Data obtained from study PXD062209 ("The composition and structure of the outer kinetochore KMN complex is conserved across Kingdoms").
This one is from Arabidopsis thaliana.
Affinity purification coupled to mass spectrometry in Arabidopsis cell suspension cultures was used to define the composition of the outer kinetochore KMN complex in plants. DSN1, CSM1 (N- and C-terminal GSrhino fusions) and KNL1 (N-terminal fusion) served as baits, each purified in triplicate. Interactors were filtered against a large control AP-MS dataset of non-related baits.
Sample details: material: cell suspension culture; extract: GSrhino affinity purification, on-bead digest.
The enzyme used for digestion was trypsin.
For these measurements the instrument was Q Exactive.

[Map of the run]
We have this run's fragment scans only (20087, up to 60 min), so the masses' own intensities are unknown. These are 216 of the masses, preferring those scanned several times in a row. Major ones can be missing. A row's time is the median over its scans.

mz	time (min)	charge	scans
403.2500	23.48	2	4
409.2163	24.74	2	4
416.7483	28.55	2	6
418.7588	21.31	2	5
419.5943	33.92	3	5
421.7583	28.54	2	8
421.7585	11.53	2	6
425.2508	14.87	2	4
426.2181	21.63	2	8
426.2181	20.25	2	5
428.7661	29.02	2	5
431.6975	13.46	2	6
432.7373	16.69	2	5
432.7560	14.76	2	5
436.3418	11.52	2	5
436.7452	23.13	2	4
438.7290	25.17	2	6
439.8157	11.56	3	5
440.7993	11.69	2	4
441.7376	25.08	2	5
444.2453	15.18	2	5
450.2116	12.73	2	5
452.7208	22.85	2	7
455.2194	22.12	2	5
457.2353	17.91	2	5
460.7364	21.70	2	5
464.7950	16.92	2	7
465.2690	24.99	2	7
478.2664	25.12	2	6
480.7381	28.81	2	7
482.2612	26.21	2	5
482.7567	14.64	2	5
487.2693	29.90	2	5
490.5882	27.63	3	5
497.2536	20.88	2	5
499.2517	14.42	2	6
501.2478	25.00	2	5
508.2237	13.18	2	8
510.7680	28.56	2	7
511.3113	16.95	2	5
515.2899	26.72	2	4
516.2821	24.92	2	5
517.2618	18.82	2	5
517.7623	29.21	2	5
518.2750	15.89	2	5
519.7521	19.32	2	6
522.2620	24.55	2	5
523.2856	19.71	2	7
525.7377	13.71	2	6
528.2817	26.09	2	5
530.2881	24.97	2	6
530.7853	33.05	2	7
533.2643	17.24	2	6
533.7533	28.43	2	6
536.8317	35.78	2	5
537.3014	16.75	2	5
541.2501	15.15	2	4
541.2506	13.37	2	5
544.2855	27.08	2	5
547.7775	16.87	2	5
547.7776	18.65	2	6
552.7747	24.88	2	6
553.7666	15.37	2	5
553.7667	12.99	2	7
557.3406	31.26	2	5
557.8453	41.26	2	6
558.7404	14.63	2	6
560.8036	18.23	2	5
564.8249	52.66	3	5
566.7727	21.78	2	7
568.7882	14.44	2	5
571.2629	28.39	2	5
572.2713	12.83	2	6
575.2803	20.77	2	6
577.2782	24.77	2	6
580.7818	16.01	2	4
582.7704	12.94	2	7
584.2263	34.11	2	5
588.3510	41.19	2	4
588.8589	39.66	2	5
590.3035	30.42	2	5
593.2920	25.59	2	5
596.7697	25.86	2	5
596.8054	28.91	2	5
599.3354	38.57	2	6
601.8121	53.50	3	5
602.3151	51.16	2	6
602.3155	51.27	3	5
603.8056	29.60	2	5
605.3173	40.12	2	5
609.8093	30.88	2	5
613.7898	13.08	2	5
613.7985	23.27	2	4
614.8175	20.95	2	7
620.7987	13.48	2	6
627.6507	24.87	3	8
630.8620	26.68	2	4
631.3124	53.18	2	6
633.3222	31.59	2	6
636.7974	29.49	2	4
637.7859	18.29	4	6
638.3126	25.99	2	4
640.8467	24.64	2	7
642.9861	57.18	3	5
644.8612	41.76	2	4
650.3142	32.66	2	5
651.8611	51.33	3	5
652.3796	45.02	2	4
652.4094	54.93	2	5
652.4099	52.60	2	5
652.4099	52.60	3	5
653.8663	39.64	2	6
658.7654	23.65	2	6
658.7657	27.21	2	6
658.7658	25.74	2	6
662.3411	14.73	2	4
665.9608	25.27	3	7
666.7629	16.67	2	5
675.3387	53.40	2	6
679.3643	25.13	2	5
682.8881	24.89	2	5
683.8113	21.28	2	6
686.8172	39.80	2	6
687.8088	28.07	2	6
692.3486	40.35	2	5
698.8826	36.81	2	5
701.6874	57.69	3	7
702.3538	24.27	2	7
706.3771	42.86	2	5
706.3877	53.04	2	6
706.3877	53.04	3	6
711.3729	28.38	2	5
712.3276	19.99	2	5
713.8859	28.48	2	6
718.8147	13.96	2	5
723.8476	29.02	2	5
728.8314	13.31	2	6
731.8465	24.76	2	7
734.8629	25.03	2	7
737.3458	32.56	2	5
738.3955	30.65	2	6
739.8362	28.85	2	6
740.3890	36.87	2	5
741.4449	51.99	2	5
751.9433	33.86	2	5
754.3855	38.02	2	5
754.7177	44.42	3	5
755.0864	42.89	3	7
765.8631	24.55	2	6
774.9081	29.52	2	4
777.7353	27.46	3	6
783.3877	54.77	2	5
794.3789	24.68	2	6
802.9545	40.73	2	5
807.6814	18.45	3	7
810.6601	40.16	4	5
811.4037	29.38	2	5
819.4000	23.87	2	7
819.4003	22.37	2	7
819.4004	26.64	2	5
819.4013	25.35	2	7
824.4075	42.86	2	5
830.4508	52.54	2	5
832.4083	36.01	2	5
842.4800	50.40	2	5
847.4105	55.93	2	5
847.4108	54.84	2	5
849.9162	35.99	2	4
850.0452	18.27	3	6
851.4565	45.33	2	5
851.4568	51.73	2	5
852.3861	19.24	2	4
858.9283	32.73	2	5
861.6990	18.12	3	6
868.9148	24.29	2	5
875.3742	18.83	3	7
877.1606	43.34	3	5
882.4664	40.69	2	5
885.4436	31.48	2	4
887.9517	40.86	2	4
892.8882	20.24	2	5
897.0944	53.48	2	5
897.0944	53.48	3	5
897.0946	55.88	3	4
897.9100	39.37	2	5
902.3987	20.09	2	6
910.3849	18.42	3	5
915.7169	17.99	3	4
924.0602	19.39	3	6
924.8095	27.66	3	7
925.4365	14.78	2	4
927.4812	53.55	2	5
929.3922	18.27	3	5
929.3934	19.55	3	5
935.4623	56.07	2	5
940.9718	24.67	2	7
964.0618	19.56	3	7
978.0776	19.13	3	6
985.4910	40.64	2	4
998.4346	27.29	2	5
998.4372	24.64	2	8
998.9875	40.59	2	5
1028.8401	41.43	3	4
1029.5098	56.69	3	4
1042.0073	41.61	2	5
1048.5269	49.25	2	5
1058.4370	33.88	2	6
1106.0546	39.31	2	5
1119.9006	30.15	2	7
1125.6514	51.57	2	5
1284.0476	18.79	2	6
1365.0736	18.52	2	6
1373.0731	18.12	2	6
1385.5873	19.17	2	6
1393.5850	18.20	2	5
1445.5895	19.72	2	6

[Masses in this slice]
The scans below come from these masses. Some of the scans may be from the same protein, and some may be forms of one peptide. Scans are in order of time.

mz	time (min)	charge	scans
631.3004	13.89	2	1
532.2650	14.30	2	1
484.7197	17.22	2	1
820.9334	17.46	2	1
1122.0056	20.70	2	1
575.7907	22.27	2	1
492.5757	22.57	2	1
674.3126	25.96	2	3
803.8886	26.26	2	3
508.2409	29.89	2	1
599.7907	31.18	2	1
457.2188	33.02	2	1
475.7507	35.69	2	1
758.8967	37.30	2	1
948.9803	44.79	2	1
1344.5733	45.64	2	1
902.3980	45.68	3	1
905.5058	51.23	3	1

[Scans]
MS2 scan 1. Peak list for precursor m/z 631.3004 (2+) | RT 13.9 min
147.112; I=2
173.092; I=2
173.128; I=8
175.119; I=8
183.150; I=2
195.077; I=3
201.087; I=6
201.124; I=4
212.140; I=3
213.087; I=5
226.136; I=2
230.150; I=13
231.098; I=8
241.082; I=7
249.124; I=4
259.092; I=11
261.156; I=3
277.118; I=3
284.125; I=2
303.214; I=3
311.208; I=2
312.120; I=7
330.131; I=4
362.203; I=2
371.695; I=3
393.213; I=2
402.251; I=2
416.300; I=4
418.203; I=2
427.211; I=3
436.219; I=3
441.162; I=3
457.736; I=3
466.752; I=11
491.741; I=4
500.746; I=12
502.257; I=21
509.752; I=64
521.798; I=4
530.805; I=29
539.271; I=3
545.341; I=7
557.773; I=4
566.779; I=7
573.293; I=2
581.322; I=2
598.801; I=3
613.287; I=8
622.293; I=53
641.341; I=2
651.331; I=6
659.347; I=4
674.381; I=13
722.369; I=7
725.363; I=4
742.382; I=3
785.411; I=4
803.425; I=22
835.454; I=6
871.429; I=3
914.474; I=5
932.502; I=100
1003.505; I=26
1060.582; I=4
Ranking: {"EEAEEEELKR": "confident"}
Source protein: RNApolymerase 14 kDa subunit (RPC14, A8MRK9)
Annotated peaks: y1 at 175.12, a2 at 231.10, b2-H2O at 241.08, b2 at 259.09, y2 at 303.21, b3-H2O at 312.12, b3 at 330.13, y6-H2O 2+ at 393.21, y3 at 416.30, b4-H2O at 441.16, y7-H2O 2+ at 457.74, y8 2+ at 502.26, y4 at 545.34, y9-H2O 2+ at 557.77, y9 2+ at 566.78, precursor-H2O 2+ at 622.29, y5 at 674.38, y6-H2O at 785.41, y6 at 803.43, y8 at 1003.51
Probable co-eluting peptide: VTKPLASTTTGGK (2+), giving y1 at 147.11, b2 at 201.12, y3 at 261.16, y4 at 362.20, y7 at 651.33, y8 at 722.37, y9 at 835.45, y10 at 932.50

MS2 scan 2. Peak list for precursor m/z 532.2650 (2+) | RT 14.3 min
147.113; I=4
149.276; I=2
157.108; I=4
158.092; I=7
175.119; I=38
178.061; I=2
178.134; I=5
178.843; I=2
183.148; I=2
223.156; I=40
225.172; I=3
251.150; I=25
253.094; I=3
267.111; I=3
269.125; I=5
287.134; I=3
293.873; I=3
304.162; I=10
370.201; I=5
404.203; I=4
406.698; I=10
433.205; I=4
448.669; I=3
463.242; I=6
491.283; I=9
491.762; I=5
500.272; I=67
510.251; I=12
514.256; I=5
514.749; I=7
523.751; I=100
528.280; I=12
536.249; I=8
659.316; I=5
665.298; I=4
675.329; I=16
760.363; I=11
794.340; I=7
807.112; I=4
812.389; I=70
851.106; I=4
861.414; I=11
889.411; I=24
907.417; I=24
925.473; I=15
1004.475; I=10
Ranking: {"RLEEMTER": "confident"}
Source protein: DEAD-box ATP-dependent RNA helicase 21 (RH21, P93008)
Annotated peaks: y1-H2O at 157.11, y1-NH3 at 158.09, y1 at 175.12, y2-NH3 at 287.13, y2 at 304.16, precursor-NH3 2+ at 523.75, b4 at 528.28, y4 at 536.25, b5 at 659.32, y5 at 665.30, b6 at 760.36, y6 at 794.34, a7 at 861.41, b7 at 889.41, y7 at 907.42

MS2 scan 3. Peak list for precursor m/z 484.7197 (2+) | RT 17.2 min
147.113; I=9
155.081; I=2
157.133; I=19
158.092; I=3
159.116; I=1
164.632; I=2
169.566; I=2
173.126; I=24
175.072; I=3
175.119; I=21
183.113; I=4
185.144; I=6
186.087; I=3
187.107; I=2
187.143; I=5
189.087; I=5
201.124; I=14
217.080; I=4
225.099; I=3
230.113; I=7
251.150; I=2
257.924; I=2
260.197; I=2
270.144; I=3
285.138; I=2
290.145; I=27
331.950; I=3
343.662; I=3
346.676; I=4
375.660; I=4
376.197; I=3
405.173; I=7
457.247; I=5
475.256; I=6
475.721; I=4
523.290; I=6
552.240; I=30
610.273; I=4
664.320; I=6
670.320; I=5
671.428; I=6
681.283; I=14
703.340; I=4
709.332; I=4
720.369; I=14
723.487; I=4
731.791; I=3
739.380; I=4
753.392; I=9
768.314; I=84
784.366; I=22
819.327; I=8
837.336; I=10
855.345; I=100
Ranking: {"ISSEFDDR": "confident"}
Source protein: DNA repair protein recA homolog 1, chloroplastic (RECA, Q39199)
Annotated peaks: y1-NH3 at 158.09, a2 at 173.13, SS internal at 175.07, y1 at 175.12, b2-H2O at 183.11, SE-CO internal at 189.09, b2 at 201.12, SE internal at 217.08, b3-H2O at 270.14, y2 at 290.15, y6-H2O 2+ at 375.66, y3 at 405.17, y4 at 552.24, y5 at 681.28, y6 at 768.31, y7-H2O at 837.34, y7 at 855.35

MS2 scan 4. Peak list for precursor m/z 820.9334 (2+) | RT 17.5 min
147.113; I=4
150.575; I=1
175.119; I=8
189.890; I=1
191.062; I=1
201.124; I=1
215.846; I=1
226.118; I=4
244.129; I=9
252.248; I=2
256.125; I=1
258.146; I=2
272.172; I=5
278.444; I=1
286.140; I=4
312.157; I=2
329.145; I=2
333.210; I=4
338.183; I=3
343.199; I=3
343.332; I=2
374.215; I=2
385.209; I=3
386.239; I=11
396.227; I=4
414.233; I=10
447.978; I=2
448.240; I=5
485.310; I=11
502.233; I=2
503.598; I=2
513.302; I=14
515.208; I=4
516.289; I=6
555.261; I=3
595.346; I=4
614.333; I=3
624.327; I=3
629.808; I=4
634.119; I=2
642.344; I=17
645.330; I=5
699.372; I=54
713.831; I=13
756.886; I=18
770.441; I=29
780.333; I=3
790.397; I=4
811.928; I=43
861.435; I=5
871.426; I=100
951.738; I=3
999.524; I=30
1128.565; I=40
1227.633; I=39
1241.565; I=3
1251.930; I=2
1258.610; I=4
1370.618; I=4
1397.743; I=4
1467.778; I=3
Ranking: {"KDGIVEKPEEAAAQR": "confident"}
Source protein: DEAD-box ATP-dependent RNA helicase 21 (RH21, P93008)
Annotated peaks: y1 at 175.12, b2-H2O at 226.12, b2 at 244.13, EK internal at 258.15, DGI internal at 286.14, y3 at 374.22, DGIV internal at 385.21, a4 at 386.24, b4-H2O at 396.23, b4 at 414.23, a5 at 485.31, b5 at 513.30, y5 at 516.29, b6 at 642.34, y6 at 645.33, y13 2+ at 699.37, y14 2+ at 756.89, b7 at 770.44, precursor-H2O 2+ at 811.93, y8 at 871.43, y9 at 999.52, y10 at 1128.57, y11 at 1227.63, y13 at 1397.74

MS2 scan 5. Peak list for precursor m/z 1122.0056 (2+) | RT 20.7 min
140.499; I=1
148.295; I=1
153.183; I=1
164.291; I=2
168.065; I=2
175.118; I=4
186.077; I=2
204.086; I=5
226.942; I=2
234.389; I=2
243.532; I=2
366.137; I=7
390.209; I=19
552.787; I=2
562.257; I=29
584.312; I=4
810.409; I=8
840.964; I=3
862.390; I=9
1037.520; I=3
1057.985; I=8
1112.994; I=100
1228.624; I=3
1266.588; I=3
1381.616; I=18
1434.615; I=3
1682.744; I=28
Ranking: {"EQLGRPEPETEDVSNGDTNR": "probable"}
Source protein: DEAD-box ATP-dependent RNA helicase 21 (RH21, P93008)
Annotated peaks: y1 at 175.12, y3 at 390.21, y5 at 562.26, b5 at 584.31, b7 at 810.41, y8 at 862.39, precursor-H2O 2+ at 1112.99, b11 at 1266.59, b12 at 1381.62

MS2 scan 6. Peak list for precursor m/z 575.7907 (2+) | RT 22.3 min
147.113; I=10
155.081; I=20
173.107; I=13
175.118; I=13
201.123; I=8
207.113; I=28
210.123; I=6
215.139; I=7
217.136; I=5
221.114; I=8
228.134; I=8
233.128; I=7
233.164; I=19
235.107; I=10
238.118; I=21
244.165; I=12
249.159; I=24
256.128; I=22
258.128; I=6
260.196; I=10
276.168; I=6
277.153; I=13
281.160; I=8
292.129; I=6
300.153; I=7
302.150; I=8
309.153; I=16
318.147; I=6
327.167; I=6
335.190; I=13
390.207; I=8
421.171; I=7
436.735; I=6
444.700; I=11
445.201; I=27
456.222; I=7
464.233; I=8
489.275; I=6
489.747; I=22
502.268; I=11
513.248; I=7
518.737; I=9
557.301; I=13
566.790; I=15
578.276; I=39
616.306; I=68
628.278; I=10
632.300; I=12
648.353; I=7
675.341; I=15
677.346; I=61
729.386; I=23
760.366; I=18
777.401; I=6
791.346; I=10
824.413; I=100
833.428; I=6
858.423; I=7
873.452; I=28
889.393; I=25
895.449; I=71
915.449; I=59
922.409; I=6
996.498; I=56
Ranking: {"GPTAFVNESTK": "confident"}
Source protein: Protein DGS1, mitochondrial (DGS1, Q8GUK1)
Annotated peaks: y1 at 147.11, b2 at 155.08, a3 at 228.13, b3-H2O at 238.12, b3 at 256.13, b4-H2O at 309.15, b4 at 327.17, y3 at 335.19, b5-H2O at 456.22, y4 at 464.23, y9-H2O 2+ at 489.75, y5 at 578.28, y6 at 677.35, y7 at 824.41, y8 at 895.45, y9 at 996.50

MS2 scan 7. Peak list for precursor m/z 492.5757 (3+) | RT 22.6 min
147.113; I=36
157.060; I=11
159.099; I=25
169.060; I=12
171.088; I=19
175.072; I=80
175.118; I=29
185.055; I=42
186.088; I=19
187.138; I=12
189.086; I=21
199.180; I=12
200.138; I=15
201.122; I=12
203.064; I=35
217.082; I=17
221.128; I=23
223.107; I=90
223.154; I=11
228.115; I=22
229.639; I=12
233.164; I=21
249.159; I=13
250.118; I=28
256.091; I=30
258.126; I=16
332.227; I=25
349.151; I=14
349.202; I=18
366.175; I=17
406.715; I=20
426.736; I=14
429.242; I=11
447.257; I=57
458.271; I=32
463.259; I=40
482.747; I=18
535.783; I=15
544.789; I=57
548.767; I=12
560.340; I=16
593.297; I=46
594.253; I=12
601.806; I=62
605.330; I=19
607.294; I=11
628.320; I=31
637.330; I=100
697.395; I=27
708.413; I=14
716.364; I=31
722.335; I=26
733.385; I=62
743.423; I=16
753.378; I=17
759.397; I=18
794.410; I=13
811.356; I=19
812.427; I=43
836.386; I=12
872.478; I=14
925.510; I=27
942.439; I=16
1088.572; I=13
Ranking: {"DSANYLDHIN(deam)GKK": "confident"}
Source protein: U1-type domain-containing protein (At3g05760, A0A384LKV1)
Annotated peaks: y1 at 147.11, a2 at 175.07, b2-H2O at 185.06, AN internal at 186.09, b2 at 203.06, b3-H2O at 256.09, y3 at 332.23, ANY internal at 349.15, y6 2+ at 349.20, LDH internal at 366.18, y7 2+ at 406.72, y4-H2O at 429.24, y4 at 447.26, y8 2+ at 463.26, y9-H2O 2+ at 535.78, y9 2+ at 544.79, y5 at 560.34, y10-NH3 2+ at 593.30, y10 2+ at 601.81, y11-H2O 2+ at 628.32, y11 2+ at 637.33, y6 at 697.40, y7-H2O at 794.41, y7 at 812.43, y8 at 925.51, y9 at 1088.57

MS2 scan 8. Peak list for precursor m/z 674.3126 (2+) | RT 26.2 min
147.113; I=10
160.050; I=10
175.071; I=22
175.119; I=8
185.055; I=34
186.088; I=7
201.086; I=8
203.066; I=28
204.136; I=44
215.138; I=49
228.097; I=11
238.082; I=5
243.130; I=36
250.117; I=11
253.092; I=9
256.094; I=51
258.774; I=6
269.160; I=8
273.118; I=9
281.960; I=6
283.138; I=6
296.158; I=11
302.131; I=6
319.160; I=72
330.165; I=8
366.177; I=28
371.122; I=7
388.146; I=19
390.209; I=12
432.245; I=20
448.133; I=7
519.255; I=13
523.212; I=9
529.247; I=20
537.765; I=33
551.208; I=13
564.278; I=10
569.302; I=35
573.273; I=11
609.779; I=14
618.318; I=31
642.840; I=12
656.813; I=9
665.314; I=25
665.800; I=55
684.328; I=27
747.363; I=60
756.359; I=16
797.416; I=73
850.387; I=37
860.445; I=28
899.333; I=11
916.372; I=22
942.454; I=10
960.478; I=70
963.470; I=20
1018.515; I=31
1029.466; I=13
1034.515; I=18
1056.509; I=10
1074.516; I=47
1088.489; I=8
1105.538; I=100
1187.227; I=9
Relative to scan 7, the neutral mass is about 128.09 Da lighter. The peaks in common include scan 7's b2 and y1. Moved by the same mass: that scan's y3 to 204.14 (y2 here), y4 to 319.16 (y3 here), y5 to 432.25 (y4 here), y6 to 569.30 (y5 here), y7 to 684.33 (y6 here).
Ranking: {"DSANYLDHIN(deam)GK": "confident"}
Source protein: U1-type domain-containing protein (At3g05760, A0A384LKV1)
Annotated peaks: y1 at 147.11, a2 at 175.07, b2-H2O at 185.06, AN internal at 186.09, b2 at 203.07, y2 at 204.14, DH internal at 253.09, b3-H2O at 256.09, SAN internal at 273.12, y3-NH3 at 302.13, y3 at 319.16, LDH internal at 366.18, b4-NH3 at 371.12, b4 at 388.15, y7-H2O 2+ at 390.21, y4 at 432.25, a5 at 523.21, y9-NH3 2+ at 529.25, y9 2+ at 537.77, b5 at 551.21, y10-H2O 2+ at 564.28, y5 at 569.30, y10 2+ at 573.27, precursor-H2O 2+ at 665.31, precursor-NH3 2+ at 665.80, y6 at 684.33, y7 at 797.42, b8 at 916.37, y8-H2O at 942.45, y8 at 960.48, b9 at 1029.47, y9-H2O at 1056.51, y9 at 1074.52

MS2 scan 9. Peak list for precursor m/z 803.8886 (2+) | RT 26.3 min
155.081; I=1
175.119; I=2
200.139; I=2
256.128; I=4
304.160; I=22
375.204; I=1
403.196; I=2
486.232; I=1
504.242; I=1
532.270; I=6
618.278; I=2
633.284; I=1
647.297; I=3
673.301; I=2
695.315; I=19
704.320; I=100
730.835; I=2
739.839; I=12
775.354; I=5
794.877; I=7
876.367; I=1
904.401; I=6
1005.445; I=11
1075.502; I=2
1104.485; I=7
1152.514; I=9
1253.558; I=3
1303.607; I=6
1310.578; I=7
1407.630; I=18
Ranking: {"KAPGTFTEQDLDER": "confident"}
Source protein: U1-type domain-containing protein (At3g05760, A0A384LKV1)
Annotated peaks: PG internal at 155.08, y1 at 175.12, b2 at 200.14, PGT internal at 256.13, y2 at 304.16, PGTF internal at 403.20, PGTFT internal at 504.24, y4 at 532.27, y10-H2O 2+ at 618.28, PGTFTE internal at 633.28, y5 at 647.30, y12-H2O 2+ at 695.32, y12 2+ at 704.32, y13-H2O 2+ at 730.84, y13 2+ at 739.84, y6 at 775.35, precursor-H2O 2+ at 794.88, y7 at 904.40, y8 at 1005.45, b10 at 1075.50, y9 at 1152.51, y10 at 1253.56, b12 at 1303.61, y11 at 1310.58, y12 at 1407.63

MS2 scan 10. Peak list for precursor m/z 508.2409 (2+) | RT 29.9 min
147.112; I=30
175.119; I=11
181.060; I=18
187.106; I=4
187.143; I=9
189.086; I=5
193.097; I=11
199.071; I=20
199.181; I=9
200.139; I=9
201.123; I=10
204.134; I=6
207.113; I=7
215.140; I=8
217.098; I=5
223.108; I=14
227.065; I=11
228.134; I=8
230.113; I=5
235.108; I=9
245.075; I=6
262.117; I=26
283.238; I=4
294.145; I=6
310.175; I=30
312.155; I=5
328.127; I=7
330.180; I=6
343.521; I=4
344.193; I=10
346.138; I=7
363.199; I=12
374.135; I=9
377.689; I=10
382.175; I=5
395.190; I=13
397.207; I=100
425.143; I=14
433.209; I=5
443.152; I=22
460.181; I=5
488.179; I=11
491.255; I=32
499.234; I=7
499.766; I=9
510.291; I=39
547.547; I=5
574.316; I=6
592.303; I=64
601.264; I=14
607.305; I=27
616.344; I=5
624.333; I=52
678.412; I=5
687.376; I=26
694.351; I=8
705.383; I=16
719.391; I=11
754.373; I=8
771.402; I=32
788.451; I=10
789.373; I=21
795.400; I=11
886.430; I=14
Ranking: {"EDFNISYK": "confident"}
Source protein: DEAD-box ATP-dependent RNA helicase 21 (RH21, P93008)
Annotated peaks: y1 at 147.11, NI-CO internal at 200.14, IS internal at 201.12, b2-H2O at 227.07, NI internal at 228.13, b2 at 245.08, FN internal at 262.12, y2 at 310.18, b3-H2O at 374.14, y6-NH3 2+ at 377.69, y3 at 397.21, b4-H2O at 488.18, precursor-H2O 2+ at 499.23, y4 at 510.29, b5-H2O at 601.26, y5-NH3 at 607.31, y5 at 624.33, y6-NH3 at 754.37, y6 at 771.40, y7 at 886.43

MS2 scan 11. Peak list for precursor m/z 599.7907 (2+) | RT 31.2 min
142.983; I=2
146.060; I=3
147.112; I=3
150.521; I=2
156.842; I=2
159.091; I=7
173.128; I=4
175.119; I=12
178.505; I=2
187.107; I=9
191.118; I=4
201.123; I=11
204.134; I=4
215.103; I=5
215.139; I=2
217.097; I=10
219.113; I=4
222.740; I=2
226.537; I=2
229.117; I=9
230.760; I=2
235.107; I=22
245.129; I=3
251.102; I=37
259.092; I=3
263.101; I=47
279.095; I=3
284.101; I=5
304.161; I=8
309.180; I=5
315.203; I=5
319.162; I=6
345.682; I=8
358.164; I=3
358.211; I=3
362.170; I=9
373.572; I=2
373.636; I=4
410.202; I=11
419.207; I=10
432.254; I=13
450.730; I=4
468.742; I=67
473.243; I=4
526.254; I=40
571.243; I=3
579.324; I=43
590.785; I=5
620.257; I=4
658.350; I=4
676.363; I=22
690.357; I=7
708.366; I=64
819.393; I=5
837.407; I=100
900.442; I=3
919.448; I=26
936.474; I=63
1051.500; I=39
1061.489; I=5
Ranking: {"FDVEEFKER": "confident"}
Source protein: U1-type domain-containing protein (At3g05760, A0A384LKV1)
Annotated peaks: y1 at 175.12, DV-CO internal at 187.11, VE-CO internal at 201.12, DV internal at 215.10, VE internal at 229.12, a2 at 235.11, EE internal at 259.09, b2 at 263.10, y2 at 304.16, y5-H2O 2+ at 345.68, b3 at 362.17, y6-H2O 2+ at 410.20, y6 2+ at 419.21, y3 at 432.25, y7 2+ at 468.74, y8 2+ at 526.25, y4 at 579.32, precursor-H2O 2+ at 590.79, b5 at 620.26, y5-H2O at 690.36, y5 at 708.37, y6-H2O at 819.39, y6 at 837.41, y7-NH3 at 919.45, y7 at 936.47, y8 at 1051.50

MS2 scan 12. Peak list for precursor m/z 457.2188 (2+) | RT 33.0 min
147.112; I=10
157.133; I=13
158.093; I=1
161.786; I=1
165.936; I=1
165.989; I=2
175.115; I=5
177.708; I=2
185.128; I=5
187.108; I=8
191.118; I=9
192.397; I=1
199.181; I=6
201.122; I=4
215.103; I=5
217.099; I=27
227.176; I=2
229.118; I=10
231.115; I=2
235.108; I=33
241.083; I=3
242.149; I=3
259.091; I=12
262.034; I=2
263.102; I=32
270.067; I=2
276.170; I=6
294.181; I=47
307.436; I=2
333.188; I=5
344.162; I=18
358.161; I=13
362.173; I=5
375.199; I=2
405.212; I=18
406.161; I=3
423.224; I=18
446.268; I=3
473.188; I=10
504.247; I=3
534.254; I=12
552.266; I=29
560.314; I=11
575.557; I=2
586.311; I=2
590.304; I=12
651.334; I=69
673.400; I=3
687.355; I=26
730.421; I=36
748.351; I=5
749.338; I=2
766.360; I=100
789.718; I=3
Compared with scan 11, this peptide measures about 285.14 Da lighter. The peaks in common include that scan's b2 and b3. Moved by the same mass: that scan's y3 to 147.11 (y1 here), y4 to 294.18 (y2 here), y5 to 423.22 (y3 here), y6 to 552.27 (y4 here), y7 to 651.33 (y5 here).
Ranking: {"FDVEEFK": "confident"}
Source protein: U1-type domain-containing protein (At3g05760, A0A384LKV1)
Annotated peaks: y1 at 147.11, DV-CO internal at 187.11, VE-CO internal at 201.12, DV internal at 215.10, VE internal at 229.12, a2 at 235.11, EE-H2O internal at 241.08, EE internal at 259.09, b2 at 263.10, y2-H2O at 276.17, y2 at 294.18, b3-H2O at 344.16, VEE internal at 358.16, b3 at 362.17, y3-H2O at 405.21, EEF internal at 406.16, y3 at 423.22, DVEE internal at 473.19, y4-H2O at 534.25, y4 at 552.27, y5 at 651.33, y6-H2O at 748.35, y6-NH3 at 749.34, y6 at 766.36
Probable co-eluting peptide: ALGLNIGTR (2+), giving b2 at 185.13, b3 at 242.15, y3 at 333.19, y5 at 560.31, y6 at 673.40, y7 at 730.42

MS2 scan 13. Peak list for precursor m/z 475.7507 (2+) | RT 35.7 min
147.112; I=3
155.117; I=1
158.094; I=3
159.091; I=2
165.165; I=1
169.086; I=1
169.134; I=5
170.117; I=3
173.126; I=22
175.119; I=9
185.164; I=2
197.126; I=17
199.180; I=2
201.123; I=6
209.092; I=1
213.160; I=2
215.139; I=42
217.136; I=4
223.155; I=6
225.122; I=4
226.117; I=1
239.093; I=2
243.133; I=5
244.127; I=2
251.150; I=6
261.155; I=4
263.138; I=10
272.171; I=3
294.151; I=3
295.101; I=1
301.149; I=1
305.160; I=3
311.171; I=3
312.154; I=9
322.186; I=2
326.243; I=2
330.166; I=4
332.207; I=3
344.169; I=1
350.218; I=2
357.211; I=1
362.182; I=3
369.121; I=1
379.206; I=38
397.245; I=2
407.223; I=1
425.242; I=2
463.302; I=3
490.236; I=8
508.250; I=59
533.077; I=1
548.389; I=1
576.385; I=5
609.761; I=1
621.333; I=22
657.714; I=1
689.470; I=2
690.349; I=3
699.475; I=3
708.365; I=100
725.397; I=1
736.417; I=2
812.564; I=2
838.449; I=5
Ranking: {"EISLEGFR": "confident"}
Source protein: DEAD-box ATP-dependent RNA helicase 21 (RH21, P93008)
Annotated peaks: y1-NH3 at 158.09, IS-CO internal at 173.13, y1 at 175.12, IS internal at 201.12, a2 at 215.14, b2-H2O at 225.12, b2 at 243.13, y2-NH3 at 305.16, y5 2+ at 311.17, b3-H2O at 312.15, y2 at 322.19, b3 at 330.17, y3-NH3 at 362.18, y3 at 379.21, b4-H2O at 425.24, y4-H2O at 490.24, y4 at 508.25, y5 at 621.33, y6-H2O at 690.35, y6 at 708.37

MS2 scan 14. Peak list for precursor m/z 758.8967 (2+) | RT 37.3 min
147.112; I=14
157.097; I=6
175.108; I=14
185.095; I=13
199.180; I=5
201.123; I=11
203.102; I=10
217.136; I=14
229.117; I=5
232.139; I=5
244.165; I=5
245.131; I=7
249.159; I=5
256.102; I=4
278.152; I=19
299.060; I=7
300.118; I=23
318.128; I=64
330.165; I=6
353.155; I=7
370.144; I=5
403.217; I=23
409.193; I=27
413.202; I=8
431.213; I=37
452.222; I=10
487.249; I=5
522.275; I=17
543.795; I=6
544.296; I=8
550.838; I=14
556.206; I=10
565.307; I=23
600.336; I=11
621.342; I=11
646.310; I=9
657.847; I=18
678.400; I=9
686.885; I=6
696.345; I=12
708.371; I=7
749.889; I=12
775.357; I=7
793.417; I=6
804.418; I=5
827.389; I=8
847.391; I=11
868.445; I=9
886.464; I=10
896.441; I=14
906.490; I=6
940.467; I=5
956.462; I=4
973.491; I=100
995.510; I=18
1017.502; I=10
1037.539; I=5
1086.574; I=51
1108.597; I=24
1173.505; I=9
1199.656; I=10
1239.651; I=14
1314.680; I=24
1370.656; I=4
Ranking: {"TTDLISQHVIMMK": "confident"}
Source protein: DEAD-box ATP-dependent RNA helicase 21 (RH21, P93008)
Annotated peaks: y1 at 147.11, a2 at 175.11, IS internal at 201.12, b2 at 203.10, IM-CO internal at 217.14, DL internal at 229.12, IM internal at 245.13, y2 at 278.15, b3-H2O at 300.12, b3 at 318.13, TDL internal at 330.17, SQH internal at 353.16, a4 at 403.22, y3 at 409.19, b4-H2O at 413.20, b4 at 431.21, SQHV internal at 452.22, y8 2+ at 487.25, y4 at 522.28, y9 2+ at 543.80, b5 at 544.30, y10 2+ at 600.34, y5 at 621.34, y11 2+ at 657.85, y12 2+ at 708.37, precursor-H2O 2+ at 749.89, a8 at 868.45, y7 at 886.46, b8 at 896.44, y8-NH3 at 956.46, y8 at 973.49, b9 at 995.51, y9 at 1086.57, b10 at 1108.60, y10 at 1199.66, y11 at 1314.68

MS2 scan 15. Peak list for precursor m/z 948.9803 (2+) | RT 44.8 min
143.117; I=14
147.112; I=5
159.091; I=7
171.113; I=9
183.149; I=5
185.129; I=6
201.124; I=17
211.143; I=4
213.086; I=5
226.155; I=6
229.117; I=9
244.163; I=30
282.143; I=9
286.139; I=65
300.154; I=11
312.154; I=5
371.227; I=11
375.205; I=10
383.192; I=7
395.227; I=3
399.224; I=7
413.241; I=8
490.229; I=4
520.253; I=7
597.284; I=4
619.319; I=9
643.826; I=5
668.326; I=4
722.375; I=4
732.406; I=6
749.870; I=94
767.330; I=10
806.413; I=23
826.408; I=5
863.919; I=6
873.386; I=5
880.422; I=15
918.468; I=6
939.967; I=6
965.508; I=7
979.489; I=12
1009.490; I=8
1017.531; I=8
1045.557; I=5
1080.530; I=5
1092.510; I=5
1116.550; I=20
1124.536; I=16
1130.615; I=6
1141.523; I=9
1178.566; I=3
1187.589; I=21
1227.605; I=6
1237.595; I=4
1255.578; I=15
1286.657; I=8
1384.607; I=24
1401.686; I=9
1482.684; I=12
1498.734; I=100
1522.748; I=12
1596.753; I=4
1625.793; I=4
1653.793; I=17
Ranking: {"GIDIPDVAHVINYDMPK": "confident"}
Source protein: DEAD-box ATP-dependent RNA helicase 21 (RH21, P93008)
Annotated peaks: a2 at 143.12, y1 at 147.11, b2 at 171.11, IP-CO internal at 183.15, ID-CO internal at 201.12, IP internal at 211.14, PD internal at 213.09, y2-H2O at 226.16, ID internal at 229.12, y2 at 244.16, b3 at 286.14, PDV internal at 312.15, a4 at 371.23, y3 at 375.21, PDVA internal at 383.19, b4 at 399.22, y4 at 490.23, PDVAH internal at 520.25, PDVAHV internal at 619.32, y11 2+ at 643.83, y13 2+ at 749.87, y6 at 767.33, y14 2+ at 806.41, y15 2+ at 863.92, y7 at 880.42, b9 at 918.47, precursor-H2O 2+ at 939.97, y8 at 979.49, b10 at 1017.53, y9 at 1116.55, b11 at 1130.62, y10 at 1187.59, y11 at 1286.66, y12 at 1401.69, y13 at 1498.73, b14 at 1522.75, a15 at 1625.79, b15 at 1653.79

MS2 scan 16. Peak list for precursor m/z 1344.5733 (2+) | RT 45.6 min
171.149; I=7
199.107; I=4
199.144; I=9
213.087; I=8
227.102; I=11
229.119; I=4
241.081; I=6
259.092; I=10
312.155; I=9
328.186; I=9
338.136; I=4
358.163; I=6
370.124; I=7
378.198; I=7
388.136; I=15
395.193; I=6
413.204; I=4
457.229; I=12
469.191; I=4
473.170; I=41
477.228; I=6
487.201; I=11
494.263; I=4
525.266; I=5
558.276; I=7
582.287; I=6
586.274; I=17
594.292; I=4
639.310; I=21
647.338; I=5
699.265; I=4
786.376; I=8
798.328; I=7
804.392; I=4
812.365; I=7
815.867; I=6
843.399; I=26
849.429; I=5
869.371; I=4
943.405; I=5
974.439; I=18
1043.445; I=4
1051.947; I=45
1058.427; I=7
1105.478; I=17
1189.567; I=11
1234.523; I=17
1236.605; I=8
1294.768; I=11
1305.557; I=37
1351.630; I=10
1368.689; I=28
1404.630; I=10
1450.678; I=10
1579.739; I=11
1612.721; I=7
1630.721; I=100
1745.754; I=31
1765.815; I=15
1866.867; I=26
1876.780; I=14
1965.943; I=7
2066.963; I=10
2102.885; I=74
Ranking: {"VVEEEPEMDPEVAEMMGFGGFGSSK": "confident"}
Source protein: U1-type domain-containing protein (At3g05760, A0A384LKV1)
Annotated peaks: a2 at 171.15, EP-CO internal at 199.11, b2 at 199.14, DP internal at 213.09, EP internal at 227.10, VE internal at 229.12, EE-H2O internal at 241.08, EE internal at 259.09, b3 at 328.19, VEE internal at 358.16, EEE-H2O internal at 370.12, y4 at 378.20, EEE internal at 388.14, b4 at 457.23, PEMD internal at 473.17, VEEE internal at 487.20, y5 at 525.27, a5 at 558.28, y6 at 582.29, b5 at 586.27, y7 at 639.31, PEMDPE internal at 699.27, y8 at 786.38, b7 at 812.37, y16 2+ at 815.87, y9 at 843.40, b8 at 943.41, y10 at 974.44, y20 2+ at 1051.95, b9 at 1058.43, y11 at 1105.48, y12 at 1234.52, y13 at 1305.56, y14 at 1404.63, y16-H2O at 1612.72, y16 at 1630.72, y17 at 1745.75, y18 at 1876.78, y20 at 2102.89
Probable co-eluting peptide: YFPDVTVTWEVDGTTQTTGIENSK (2+), giving y4 at 477.23, y6 at 647.34, y8 at 849.43, y12 at 1236.61, y13 at 1351.63, y15 at 1579.74, y16 at 1765.82, y17 at 1866.87, y18 at 1965.94

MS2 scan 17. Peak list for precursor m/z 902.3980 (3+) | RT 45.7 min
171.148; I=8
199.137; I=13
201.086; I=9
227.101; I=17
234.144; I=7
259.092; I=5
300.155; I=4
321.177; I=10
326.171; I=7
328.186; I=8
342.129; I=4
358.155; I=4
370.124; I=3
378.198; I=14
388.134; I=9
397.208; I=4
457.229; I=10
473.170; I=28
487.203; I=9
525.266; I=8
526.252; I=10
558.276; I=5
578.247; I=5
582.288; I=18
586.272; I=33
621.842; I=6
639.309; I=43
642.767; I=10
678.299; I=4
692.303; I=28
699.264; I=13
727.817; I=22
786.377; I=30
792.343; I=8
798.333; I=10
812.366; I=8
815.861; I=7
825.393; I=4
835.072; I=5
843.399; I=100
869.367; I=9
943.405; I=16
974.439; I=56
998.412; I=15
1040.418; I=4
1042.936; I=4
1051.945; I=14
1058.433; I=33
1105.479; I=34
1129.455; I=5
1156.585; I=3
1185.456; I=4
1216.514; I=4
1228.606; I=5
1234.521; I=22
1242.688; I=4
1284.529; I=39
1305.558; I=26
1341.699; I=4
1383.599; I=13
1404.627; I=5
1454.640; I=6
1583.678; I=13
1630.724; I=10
Ranking: {"VVEEEPEM(ox)DPEVAEMMGFGGFGSSK via the M+1 peak": "likely", "VVEEEPEMDPEVAEM(ox)MGFGGFGSSK via the M+1 peak": "unlikely"}
These differ only in where the modification sits.
Source protein: U1-type domain-containing protein (At3g05760, A0A384LKV1)
Annotated peaks for the first candidate: a2 at 171.15, AE internal at 201.09, EP internal at 227.10, y2 at 234.14, EE internal at 259.09, EVA internal at 300.16, y3 at 321.18, PEV internal at 326.17, b3 at 328.19, DPE internal at 342.13, EEE-H2O internal at 370.12, y4 at 378.20, EEE internal at 388.13, PEVA internal at 397.21, b4 at 457.23, VEEE internal at 487.20, y5 at 525.27, PEVAE internal at 526.25, a5 at 558.28, y6 at 582.29, b5 at 586.27, y7 at 639.31, y8 at 786.38, b7 at 812.37, y16 2+ at 815.86, y9-H2O at 825.39, y9 at 843.40, y10 at 974.44, y11 at 1105.48, y12-H2O at 1216.51, y12 at 1234.52, y13 at 1305.56, y14 at 1404.63, y16 at 1630.72

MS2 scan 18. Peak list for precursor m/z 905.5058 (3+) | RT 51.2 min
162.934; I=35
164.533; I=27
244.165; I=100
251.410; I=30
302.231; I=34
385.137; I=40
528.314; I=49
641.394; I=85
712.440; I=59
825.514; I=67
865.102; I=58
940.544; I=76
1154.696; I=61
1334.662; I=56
Ranking: {"LGSAGGALVETFSSGILTLDLALGGGLPK": "probable"}
Source protein: DNA repair protein recA homolog 1, chloroplastic (RECA, Q39199)
Annotated peaks: y2 at 244.17, y6 at 528.31, y7 at 641.39, y8 at 712.44, y9 at 825.51, y10 at 940.54, y12 at 1154.70, b15 at 1334.66

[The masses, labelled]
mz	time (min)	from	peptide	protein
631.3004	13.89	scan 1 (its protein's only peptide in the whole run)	EEAEEEELKR	RPC14 (rests on one peptide)
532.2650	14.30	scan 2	RLEEMTER	RH21
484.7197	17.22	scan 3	ISSEFDDR	RECA
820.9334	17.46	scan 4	KDGIVEKPEEAAAQR	RH21
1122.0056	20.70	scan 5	EQLGRPEPETEDVSNGDTNR	RH21
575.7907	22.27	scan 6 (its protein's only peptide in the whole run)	GPTAFVNESTK	DGS1 (rests on one peptide)
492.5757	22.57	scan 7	DSANYLDHIN(deam)GKK	U1-type domain-containing protein (A0A384LKV1)
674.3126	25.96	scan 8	DSANYLDHIN(deam)GK	U1-type domain-containing protein (A0A384LKV1)
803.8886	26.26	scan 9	KAPGTFTEQDLDER	U1-type domain-containing protein (A0A384LKV1)
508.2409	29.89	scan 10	EDFNISYK	RH21
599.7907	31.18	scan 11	FDVEEFKER	U1-type domain-containing protein (A0A384LKV1)
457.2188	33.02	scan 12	FDVEEFK	U1-type domain-containing protein (A0A384LKV1)
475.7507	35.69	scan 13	EISLEGFR	RH21
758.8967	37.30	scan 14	TTDLISQHVIMMK	RH21
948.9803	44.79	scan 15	GIDIPDVAHVINYDMPK	RH21
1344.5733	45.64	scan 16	VVEEEPEMDPEVAEMMGFGGFGSSK	U1-type domain-containing protein (A0A384LKV1)
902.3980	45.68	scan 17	VVEEEPEM(ox)DPEVAEMMGFGGFGSSK via the M+1 peak (site uncertain)	U1-type domain-containing protein (A0A384LKV1)
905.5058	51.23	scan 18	LGSAGGALVETFSSGILTLDLALGGGLPK	RECA

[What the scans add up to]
- Scans 2, 4, 5, 10, 13, 14 and 15: 7 peptides of DEAD-box ATP-dependent RNA helicase 21 (RH21, P93008). These scans cover residues 53-72, 245-259, 283-290, 297-304, 547-559, 616-623 and 639-655 of its 733 residues.
- Scans 3 and 18: 2 peptides of DNA repair protein recA homolog 1, chloroplastic (RECA, Q39199). These scans cover residues 60-67 and 106-134 of its 439 residues.
- Scans 7, 8, 9, 11, 12, 16 and 17: 6 peptides of U1-type domain-containing protein (At3g05760, A0A384LKV1). These scans cover residues 18-26, 94-106, 136-149 and 176-200 of its 202 residues.